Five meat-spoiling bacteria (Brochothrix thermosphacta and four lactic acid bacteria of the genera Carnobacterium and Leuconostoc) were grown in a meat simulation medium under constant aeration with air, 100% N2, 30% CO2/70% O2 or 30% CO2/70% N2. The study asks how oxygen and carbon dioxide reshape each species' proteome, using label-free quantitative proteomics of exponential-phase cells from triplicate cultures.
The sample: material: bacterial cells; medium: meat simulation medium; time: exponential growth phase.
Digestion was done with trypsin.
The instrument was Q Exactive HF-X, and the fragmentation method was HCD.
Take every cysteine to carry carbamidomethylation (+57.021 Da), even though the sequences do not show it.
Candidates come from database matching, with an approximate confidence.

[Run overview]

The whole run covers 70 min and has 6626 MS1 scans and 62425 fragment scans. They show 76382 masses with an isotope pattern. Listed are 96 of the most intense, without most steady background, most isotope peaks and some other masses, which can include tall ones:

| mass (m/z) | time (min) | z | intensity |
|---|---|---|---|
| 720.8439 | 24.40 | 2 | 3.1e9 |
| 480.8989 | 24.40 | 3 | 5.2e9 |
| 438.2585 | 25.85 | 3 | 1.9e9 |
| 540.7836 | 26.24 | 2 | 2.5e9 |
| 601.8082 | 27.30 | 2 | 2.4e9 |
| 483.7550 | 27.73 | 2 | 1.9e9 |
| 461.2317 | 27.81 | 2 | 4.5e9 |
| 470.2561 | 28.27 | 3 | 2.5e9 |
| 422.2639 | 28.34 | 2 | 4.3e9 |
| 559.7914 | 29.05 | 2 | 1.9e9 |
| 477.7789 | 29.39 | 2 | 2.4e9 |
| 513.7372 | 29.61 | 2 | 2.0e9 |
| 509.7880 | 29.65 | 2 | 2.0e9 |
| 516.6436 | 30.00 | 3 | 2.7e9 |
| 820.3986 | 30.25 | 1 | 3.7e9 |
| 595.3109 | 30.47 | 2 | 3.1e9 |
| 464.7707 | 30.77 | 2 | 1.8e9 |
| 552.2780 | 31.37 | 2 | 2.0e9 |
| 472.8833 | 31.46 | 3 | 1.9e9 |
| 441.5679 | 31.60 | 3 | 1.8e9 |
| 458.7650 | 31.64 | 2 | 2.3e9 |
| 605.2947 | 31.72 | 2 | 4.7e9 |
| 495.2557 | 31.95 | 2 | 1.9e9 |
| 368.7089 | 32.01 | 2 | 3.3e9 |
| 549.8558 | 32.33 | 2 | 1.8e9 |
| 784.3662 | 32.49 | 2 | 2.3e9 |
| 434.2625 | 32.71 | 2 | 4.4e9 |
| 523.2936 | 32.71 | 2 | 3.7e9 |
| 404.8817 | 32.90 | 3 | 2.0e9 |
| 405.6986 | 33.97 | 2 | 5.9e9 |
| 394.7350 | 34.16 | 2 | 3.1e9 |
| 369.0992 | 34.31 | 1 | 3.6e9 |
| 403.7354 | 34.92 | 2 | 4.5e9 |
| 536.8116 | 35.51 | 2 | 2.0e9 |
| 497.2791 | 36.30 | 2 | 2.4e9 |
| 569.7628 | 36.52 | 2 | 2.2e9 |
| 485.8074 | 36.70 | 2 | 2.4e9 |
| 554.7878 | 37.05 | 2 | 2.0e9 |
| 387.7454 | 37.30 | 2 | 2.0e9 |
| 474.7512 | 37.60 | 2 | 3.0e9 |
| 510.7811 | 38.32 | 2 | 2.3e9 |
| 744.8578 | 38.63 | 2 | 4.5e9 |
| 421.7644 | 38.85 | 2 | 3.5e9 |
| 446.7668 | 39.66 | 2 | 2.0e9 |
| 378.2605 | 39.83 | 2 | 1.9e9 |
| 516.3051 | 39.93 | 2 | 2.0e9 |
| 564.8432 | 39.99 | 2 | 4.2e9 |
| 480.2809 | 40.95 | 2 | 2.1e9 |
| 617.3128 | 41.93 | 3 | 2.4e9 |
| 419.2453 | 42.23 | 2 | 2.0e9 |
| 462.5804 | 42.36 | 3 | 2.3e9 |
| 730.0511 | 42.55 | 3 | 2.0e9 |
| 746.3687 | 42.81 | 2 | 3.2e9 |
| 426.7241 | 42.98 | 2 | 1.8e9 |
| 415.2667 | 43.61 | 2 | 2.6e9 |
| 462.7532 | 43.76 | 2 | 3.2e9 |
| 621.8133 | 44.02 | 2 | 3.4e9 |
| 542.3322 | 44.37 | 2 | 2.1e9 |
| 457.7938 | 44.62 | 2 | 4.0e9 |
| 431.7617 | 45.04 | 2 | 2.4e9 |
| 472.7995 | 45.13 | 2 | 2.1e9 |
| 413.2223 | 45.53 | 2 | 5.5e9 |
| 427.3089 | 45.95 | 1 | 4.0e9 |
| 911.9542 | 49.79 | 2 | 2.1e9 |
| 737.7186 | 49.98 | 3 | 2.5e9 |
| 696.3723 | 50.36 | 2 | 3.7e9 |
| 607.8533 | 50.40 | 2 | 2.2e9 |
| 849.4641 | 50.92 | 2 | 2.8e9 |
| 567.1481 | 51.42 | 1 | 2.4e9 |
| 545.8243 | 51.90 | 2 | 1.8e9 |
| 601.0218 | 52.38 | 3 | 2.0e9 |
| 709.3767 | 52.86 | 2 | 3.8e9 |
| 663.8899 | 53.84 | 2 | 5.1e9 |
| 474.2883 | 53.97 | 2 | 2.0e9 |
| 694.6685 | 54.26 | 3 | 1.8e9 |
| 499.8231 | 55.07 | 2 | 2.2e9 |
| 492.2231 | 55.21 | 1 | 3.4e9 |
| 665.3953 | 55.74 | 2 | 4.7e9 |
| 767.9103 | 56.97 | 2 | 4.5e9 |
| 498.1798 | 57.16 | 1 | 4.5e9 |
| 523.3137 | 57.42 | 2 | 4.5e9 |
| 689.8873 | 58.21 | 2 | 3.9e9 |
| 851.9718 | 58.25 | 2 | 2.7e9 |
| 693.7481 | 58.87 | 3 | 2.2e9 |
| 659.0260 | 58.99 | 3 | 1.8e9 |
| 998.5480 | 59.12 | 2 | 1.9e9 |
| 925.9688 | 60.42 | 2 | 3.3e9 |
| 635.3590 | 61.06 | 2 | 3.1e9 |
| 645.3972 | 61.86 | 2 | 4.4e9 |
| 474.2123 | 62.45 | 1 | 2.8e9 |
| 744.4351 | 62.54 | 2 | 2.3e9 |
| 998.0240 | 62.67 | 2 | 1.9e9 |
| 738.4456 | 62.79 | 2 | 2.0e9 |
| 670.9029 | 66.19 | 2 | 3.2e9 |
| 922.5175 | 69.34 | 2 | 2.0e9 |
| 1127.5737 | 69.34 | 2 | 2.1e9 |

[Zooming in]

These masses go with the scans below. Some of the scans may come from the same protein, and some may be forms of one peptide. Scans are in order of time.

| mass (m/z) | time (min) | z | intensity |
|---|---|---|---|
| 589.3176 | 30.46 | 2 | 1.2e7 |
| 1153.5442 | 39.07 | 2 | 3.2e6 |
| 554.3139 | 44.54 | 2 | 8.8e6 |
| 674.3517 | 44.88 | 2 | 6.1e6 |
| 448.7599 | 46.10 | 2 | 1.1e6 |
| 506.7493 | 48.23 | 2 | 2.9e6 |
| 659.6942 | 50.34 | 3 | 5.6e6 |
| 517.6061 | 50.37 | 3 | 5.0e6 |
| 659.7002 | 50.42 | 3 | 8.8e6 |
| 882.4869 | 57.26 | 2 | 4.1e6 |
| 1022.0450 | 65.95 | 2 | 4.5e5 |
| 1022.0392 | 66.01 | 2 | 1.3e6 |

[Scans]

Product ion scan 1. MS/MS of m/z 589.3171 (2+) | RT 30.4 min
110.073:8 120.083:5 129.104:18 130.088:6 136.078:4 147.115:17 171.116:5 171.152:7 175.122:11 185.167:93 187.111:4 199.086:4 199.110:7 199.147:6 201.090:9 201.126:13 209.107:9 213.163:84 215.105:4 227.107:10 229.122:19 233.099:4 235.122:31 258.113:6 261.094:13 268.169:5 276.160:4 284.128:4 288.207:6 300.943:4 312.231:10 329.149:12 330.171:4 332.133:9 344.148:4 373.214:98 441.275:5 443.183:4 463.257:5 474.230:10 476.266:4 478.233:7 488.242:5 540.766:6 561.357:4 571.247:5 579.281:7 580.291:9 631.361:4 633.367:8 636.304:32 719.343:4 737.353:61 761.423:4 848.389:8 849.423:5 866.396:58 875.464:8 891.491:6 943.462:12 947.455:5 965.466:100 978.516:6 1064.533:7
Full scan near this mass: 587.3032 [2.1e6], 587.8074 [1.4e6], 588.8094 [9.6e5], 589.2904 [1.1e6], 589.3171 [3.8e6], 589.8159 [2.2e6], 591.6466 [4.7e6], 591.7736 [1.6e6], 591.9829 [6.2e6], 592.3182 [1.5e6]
Best candidate: IVVETGTSSER 99%
Annotated peaks: 171.152 -> int VV-CO, 175.122 -> y1, 185.167 -> a2, 199.147 -> int VV, 201.126 -> int VE-CO, 213.163 -> b2, 229.122 -> int VE, 312.231 -> b3, 330.171 -> int VET, 441.275 -> b4, 474.230 -> y9-H2O^2, 478.233 -> y4, 579.281 -> y5, 636.304 -> y6, 719.343 -> y7-H2O, 737.353 -> y7, 848.389 -> y8-H2O, 866.396 -> y8, 947.455 -> y9-H2O, 965.466 -> y9, 1064.533 -> y10

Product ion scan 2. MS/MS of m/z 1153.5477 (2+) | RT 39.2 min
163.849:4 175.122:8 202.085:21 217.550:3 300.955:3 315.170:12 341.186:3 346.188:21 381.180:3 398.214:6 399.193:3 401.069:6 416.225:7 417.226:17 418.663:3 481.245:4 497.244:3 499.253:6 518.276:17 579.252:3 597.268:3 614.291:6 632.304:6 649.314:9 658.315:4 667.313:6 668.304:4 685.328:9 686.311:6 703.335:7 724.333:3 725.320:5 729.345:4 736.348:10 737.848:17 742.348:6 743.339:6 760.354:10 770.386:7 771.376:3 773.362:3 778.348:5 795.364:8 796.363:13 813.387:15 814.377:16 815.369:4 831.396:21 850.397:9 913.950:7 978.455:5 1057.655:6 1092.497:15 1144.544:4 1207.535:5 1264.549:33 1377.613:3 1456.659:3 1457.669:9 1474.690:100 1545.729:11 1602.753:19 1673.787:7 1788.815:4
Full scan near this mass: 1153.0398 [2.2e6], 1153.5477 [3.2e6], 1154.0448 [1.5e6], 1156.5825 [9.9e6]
Best candidate: SNLTTDAGAPIGDNQNSMTAGNR with an M+1 precursor 99%
Annotated peaks: 175.122 -> y1, 202.085 -> b2, 315.170 -> b3, 346.188 -> y3, 399.193 -> b4-NH3, 417.226 -> y4, 497.244 -> int PIGDN, 499.253 -> b5-H2O, 518.276 -> y5, 614.291 -> b6-H2O, 649.314 -> y6, 685.328 -> b7-H2O, 686.311 -> b7-NH3, 703.335 -> b7, 736.348 -> y7, 737.848 -> y14^2, 742.348 -> b8-H2O, 760.354 -> b8, 773.362 -> y15^2, 813.387 -> b9-H2O, 831.396 -> b9, 850.397 -> y8, 978.455 -> y9, 1092.497 -> y10, 1207.535 -> y11, 1264.549 -> y12, 1457.669 -> y14-NH3, 1474.690 -> y14, 1545.729 -> y15, 1602.753 -> y16, 1673.787 -> y17, 1788.815 -> y18

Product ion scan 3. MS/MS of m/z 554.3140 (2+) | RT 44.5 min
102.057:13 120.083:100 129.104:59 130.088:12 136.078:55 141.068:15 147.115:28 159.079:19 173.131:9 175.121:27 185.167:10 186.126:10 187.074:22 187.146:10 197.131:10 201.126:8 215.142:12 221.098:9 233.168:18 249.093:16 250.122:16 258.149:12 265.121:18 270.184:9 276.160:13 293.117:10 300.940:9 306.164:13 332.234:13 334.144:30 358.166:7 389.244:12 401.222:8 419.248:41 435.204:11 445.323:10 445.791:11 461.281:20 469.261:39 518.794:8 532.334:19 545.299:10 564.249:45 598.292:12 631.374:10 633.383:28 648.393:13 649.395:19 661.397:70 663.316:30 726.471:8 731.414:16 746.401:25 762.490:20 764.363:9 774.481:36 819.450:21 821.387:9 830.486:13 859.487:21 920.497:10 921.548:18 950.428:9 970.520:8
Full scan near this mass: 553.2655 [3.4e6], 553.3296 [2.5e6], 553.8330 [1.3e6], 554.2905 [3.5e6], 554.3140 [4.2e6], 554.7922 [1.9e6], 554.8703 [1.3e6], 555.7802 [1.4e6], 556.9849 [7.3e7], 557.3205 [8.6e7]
Best candidate: ADFLSEIGKK 99%
Annotated peaks: 102.057 -> imm E, 120.083 -> imm F, 129.104 -> y1-H2O, 130.088 -> y1-NH3, 147.115 -> y1, 159.079 -> a2, 187.074 -> b2, 332.234 -> y3, 334.144 -> b3, 445.323 -> y4, 461.281 -> y8^2, 518.794 -> y9^2, 661.397 -> y6, 774.481 -> y7, 921.548 -> y8

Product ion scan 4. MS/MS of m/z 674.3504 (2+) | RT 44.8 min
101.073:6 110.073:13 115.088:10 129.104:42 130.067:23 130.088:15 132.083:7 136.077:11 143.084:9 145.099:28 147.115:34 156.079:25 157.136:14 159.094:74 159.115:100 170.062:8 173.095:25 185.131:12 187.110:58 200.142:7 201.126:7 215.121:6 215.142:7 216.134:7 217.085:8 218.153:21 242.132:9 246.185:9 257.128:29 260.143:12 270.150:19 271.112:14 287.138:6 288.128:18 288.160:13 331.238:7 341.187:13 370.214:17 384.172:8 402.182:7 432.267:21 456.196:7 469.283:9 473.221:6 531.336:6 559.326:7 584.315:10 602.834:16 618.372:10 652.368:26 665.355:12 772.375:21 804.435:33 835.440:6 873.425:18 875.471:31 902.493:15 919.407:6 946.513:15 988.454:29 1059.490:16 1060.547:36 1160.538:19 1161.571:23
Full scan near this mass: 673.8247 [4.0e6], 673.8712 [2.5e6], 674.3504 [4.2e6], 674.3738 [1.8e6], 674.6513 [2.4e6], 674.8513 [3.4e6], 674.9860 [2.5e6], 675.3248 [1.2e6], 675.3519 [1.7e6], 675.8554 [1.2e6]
Best candidate: WTNAAGESVWVK 99%
Annotated peaks: 129.104 -> y1-H2O, 130.088 -> y1-NH3, 147.115 -> y1, 159.094 -> imm W, 246.185 -> y2, 257.128 -> int NAA, 260.143 -> a2, 287.138 -> int TNA, 384.172 -> b3-H2O, 402.182 -> b3, 432.267 -> y3, 456.196 -> b4-NH3, 473.221 -> b4, 531.336 -> y4, 618.372 -> y5, 804.435 -> y7, 875.471 -> y8, 946.513 -> y9, 1060.547 -> y10

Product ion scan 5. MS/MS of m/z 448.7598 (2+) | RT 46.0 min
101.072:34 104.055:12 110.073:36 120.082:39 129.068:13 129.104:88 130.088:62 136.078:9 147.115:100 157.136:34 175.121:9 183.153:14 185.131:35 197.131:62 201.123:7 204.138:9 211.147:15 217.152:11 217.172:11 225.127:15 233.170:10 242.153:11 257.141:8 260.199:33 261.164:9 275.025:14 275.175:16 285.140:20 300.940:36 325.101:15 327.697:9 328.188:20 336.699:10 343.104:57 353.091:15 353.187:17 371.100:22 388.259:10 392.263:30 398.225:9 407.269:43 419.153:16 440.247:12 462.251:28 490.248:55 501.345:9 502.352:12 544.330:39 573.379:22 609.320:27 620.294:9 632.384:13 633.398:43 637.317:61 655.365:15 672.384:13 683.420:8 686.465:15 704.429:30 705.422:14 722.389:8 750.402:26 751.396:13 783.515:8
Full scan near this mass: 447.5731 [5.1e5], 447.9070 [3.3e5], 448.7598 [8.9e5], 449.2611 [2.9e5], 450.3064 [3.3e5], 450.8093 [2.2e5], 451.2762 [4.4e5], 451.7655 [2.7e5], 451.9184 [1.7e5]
Best candidate: (pyro)-QIQHFLK 99%
Annotated peaks: 101.072 -> imm Q, 110.073 -> imm H, 120.082 -> imm F, 129.104 -> y1-H2O, 130.088 -> y1-NH3, 147.115 -> y1, 197.131 -> a2, 225.127 -> b2, 242.153 -> int IQ, 257.141 -> int HF-CO, 260.199 -> y2, 261.164 -> int FL, 285.140 -> int HF, 328.188 -> y5-NH3^2, 336.699 -> y5^2, 353.187 -> b3, 398.225 -> int HFL, 407.269 -> y3, 440.247 -> precursor-NH3^2, 462.251 -> a4, 490.248 -> b4, 544.330 -> y4, 609.320 -> a5, 620.294 -> b5-NH3, 637.317 -> b5, 655.365 -> y5-NH3, 672.384 -> y5, 750.402 -> b6

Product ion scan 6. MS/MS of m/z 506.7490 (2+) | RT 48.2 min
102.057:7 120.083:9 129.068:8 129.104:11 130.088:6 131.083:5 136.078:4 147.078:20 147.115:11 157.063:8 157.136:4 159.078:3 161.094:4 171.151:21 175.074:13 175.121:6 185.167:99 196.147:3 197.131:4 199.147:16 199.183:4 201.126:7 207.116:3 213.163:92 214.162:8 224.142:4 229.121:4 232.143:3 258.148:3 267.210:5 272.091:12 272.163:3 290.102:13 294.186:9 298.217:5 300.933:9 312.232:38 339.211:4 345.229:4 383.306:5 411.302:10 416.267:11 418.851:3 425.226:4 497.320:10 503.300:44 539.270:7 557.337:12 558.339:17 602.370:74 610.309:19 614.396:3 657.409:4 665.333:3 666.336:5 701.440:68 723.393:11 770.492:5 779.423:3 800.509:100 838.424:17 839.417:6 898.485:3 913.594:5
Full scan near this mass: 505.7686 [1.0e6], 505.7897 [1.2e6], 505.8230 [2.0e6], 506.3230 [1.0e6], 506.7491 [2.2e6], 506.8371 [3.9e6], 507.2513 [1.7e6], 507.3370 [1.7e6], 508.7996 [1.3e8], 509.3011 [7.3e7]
Best candidate: SSDLANMFK 99%
Annotated peaks: 120.083 -> imm F, 129.104 -> y1-H2O, 130.088 -> y1-NH3, 147.078 -> a2, 147.115 -> y1, 157.063 -> b2-H2O, 175.074 -> b2, 272.091 -> b3-H2O, 290.102 -> b3, 294.186 -> y2, 425.226 -> y3, 539.270 -> y4, 610.309 -> y5, 723.393 -> y6, 838.424 -> y7
Further peaks fit a co-eluting peptide: VIVVVSAIGR [z=2] - 175.121 -> y1, 213.163 -> b2, 232.143 -> y2, 312.232 -> b3, 345.229 -> y3, 411.302 -> b4, 416.267 -> y4, 503.300 -> y5, 602.370 -> y6, 701.440 -> y7, 800.509 -> y8, 913.594 -> y9

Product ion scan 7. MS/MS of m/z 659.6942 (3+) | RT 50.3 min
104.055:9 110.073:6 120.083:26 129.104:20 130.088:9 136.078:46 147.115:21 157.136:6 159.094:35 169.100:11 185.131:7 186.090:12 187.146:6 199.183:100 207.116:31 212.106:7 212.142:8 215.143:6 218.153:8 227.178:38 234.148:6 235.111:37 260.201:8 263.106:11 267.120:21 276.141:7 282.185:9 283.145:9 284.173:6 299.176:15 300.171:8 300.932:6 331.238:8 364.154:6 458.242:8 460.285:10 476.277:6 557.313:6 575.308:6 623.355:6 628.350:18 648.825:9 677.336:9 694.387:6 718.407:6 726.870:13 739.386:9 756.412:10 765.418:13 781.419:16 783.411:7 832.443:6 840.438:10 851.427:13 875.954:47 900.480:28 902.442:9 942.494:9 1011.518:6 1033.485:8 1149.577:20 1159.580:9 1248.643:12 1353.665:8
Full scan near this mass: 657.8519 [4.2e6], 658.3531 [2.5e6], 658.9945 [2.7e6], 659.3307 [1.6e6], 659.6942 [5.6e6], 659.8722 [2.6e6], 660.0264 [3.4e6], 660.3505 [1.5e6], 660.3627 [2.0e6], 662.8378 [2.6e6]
Best candidate: LIANIVGHMQPVEDEAIK 99%
Annotated peaks: 104.055 -> imm M, 110.073 -> imm H, 129.104 -> y1-H2O, 130.088 -> y1-NH3, 147.115 -> y1, 157.136 -> int IA-CO, 185.131 -> int IA, 186.090 -> int AN, 199.183 -> a2, 227.178 -> b2, 260.201 -> y2, 299.176 -> int IAN, 331.238 -> y3, 460.285 -> y4, 575.308 -> y5, 648.825 -> y11^2, 677.336 -> y12^2, 726.870 -> y13^2, 783.411 -> y14^2, 840.438 -> y15^2, 875.954 -> y16^2, 900.480 -> y8, 1011.518 -> y9-NH3, 1159.580 -> y10, 1353.665 -> y12

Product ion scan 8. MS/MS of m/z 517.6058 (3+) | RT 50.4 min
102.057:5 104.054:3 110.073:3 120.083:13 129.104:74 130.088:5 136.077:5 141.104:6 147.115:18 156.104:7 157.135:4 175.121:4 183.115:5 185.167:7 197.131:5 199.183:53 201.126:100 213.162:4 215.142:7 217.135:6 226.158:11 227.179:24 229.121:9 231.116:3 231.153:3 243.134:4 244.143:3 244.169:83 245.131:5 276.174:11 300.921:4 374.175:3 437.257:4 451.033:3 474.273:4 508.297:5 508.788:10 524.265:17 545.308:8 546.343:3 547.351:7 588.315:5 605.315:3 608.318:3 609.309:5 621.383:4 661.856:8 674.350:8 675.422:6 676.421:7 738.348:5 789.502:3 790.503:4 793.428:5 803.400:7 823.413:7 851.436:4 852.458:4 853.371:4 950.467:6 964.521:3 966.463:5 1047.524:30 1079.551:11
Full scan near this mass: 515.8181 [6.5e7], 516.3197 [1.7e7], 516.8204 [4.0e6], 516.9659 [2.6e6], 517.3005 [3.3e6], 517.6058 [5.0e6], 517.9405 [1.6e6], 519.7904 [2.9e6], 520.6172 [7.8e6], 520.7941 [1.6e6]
Best candidate: DIFKPFEEANNVK 99%
Annotated peaks: 102.057 -> imm E, 120.083 -> imm F, 129.104 -> y1-H2O, 130.088 -> y1-NH3, 147.115 -> y1, 201.126 -> a2, 229.121 -> b2, 374.175 -> int PFE, 474.273 -> y4, 524.265 -> y9^2, 545.308 -> y5, 588.315 -> y10^2, 674.350 -> y6, 803.400 -> y7, 950.467 -> y8, 1047.524 -> y9

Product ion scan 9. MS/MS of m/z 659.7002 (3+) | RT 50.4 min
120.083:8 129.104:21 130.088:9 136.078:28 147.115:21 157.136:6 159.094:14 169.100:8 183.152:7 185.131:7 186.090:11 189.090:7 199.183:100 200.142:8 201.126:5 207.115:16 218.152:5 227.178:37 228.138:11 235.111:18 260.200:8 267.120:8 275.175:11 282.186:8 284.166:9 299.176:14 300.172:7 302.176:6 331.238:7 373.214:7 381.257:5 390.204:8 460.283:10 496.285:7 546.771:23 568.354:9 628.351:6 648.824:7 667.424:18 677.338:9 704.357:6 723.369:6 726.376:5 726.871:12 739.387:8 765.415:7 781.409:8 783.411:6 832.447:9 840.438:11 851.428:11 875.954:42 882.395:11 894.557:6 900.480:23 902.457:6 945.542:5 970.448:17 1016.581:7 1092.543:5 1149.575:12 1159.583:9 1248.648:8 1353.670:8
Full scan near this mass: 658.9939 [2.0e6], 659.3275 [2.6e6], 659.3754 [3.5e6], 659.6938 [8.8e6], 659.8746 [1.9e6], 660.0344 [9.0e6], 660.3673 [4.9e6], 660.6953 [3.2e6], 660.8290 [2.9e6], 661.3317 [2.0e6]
Same precursor as scan 7 and at about the same time. The peaks in common include that scan's y10, y11^2, y12, y12^2, y13^2, y14^2, y15^2 and y16^2.
Best candidate: LIANIVGHMQPVEDEAIK 90%
Annotated peaks: 129.104 -> y1-H2O, 130.088 -> y1-NH3, 147.115 -> y1, 157.136 -> int IA-CO, 185.131 -> int IA, 186.090 -> int AN, 199.183 -> a2, 200.142 -> int NI-CO, 227.178 -> b2, 228.138 -> int NI, 260.200 -> y2, 299.176 -> int IAN, 331.238 -> y3, 460.283 -> y4, 648.824 -> y11^2, 677.338 -> y12^2, 704.357 -> y6, 726.871 -> y13^2, 783.411 -> y14^2, 840.438 -> y15^2, 875.954 -> y16^2, 900.480 -> y8, 1159.583 -> y10, 1353.670 -> y12

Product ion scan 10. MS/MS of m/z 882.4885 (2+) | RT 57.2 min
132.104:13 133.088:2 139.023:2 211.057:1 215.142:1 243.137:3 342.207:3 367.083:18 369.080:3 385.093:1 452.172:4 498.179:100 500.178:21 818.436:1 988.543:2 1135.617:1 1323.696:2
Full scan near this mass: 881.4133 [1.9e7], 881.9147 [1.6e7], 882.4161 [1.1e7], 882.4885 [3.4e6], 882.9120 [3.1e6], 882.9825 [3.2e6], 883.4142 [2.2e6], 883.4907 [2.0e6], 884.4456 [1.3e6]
Best candidate: ELVVSTFGLSEDIVQK 90%
Annotated peaks: 215.142 -> a2, 243.137 -> b2, 342.207 -> b3, 818.436 -> y7, 988.543 -> y9, 1135.617 -> y10, 1323.696 -> y12

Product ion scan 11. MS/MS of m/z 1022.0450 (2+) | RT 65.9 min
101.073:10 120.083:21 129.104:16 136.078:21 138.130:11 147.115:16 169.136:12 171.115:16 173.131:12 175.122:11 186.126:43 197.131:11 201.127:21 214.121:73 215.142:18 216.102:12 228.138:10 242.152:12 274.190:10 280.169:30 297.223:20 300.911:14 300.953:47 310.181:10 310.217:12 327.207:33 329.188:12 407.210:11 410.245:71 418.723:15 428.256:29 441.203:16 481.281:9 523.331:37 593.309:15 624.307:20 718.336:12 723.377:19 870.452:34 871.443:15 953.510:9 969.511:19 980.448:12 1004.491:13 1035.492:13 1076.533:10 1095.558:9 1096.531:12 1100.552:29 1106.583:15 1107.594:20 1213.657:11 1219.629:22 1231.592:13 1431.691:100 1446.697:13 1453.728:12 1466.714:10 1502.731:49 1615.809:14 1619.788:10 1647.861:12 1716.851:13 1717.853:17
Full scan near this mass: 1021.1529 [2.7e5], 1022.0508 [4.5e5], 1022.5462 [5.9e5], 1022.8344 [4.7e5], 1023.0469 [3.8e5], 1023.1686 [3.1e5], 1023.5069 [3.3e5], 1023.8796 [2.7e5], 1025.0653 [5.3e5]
Best candidate: NVITIAPDALLEEAADTMR 90%
Annotated peaks: 175.122 -> y1, 186.126 -> a2, 214.121 -> b2, 310.181 -> b3-NH3, 327.207 -> b3, 407.210 -> y3, 410.245 -> b4-H2O, 428.256 -> b4, 523.331 -> b5-H2O, 1035.492 -> y9, 1219.629 -> y11, 1431.691 -> y13, 1502.731 -> y14, 1615.809 -> y15, 1716.851 -> y16, 1717.853 -> y16+i

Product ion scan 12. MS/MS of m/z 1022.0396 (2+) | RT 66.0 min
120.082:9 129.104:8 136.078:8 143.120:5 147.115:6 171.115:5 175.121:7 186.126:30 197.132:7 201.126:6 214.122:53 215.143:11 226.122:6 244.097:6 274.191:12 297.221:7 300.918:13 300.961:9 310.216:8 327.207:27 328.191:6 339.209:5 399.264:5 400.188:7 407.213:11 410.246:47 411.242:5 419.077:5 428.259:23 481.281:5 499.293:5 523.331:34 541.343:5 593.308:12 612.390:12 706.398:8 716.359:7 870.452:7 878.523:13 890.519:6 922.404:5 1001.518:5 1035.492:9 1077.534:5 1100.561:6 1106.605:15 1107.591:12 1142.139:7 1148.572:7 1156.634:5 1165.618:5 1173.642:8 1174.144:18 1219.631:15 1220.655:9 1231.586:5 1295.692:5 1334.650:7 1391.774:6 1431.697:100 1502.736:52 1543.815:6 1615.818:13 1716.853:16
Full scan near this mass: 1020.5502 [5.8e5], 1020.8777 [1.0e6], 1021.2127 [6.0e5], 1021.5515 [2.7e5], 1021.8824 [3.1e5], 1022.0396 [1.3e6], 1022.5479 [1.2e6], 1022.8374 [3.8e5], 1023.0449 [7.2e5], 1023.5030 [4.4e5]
Same precursor as scan 11 and at about the same time. The peaks in common include scan 11's b3, b4, y1, y3, y9, y13, y14 and y15.
Best candidate: NVITIAPDALLEEAADTMR 99%
Annotated peaks: 175.121 -> y1, 186.126 -> a2, 197.132 -> int IT-H2O, 214.122 -> b2, 215.143 -> int IT, 327.207 -> b3, 399.264 -> int ITIA, 407.213 -> y3, 410.246 -> b4-H2O, 428.259 -> b4, 523.331 -> b5-H2O, 541.343 -> b5, 716.359 -> y13^2, 922.404 -> y8, 1035.492 -> y9, 1148.572 -> y10, 1334.650 -> y12, 1431.697 -> y13, 1502.736 -> y14, 1615.818 -> y15

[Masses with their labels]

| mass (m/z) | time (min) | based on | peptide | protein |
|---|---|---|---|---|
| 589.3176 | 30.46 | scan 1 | IVVETGTSSER | ABC transporter substrate-binding protein (A0AAW9K7Y4) |
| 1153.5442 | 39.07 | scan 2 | SNLTTDAGAPIGDNQNSMTAGNR with an M+1 precursor | Catalase (A0AAW9JRT4) |
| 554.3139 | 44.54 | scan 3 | ADFLSEIGKK | Catalase (A0AAW9JRT4) |
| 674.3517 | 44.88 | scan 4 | WTNAAGESVWVK | Catalase (A0AAW9JRT4) |
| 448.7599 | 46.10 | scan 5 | (pyro)-QIQHFLK | Catalase (A0AAW9JRT4) |
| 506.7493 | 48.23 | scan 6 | SSDLANMFK | ABC transporter substrate-binding protein (A0AAW9K7Y4) |
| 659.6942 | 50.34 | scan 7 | LIANIVGHMQPVEDEAIK | Catalase (A0AAW9JRT4) |
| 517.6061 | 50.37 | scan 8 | DIFKPFEEANNVK | ABC transporter substrate-binding protein (A0AAW9K7Y4) |
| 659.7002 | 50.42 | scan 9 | LIANIVGHMQPVEDEAIK | Catalase (A0AAW9JRT4) |
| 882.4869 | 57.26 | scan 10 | ELVVSTFGLSEDIVQK | ABC transporter substrate-binding protein (A0AAW9K7Y4) |
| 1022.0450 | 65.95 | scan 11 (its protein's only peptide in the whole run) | NVITIAPDALLEEAADTMR | CBS and ACT domain-containing protein (A0AAW9JX01) (rests on one peptide) |
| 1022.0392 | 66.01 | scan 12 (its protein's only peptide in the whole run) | NVITIAPDALLEEAADTMR | CBS and ACT domain-containing protein (A0AAW9JX01) (rests on one peptide) |

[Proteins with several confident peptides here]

- Scans 1, 6, 8 and 10: 4 peptides of ABC transporter substrate-binding protein (RAK27_12835, A0AAW9K7Y4). These scans cover residues 35-74 and 219-227 of its 352 residues.
- Scans 2, 3, 4, 5, 7 and 9: 5 peptides of Catalase (RAK27_11075, A0AAW9JRT4). These scans cover residues 10-32, 82-91, 207-218, 442-459 and 462-468 of its 485 residues.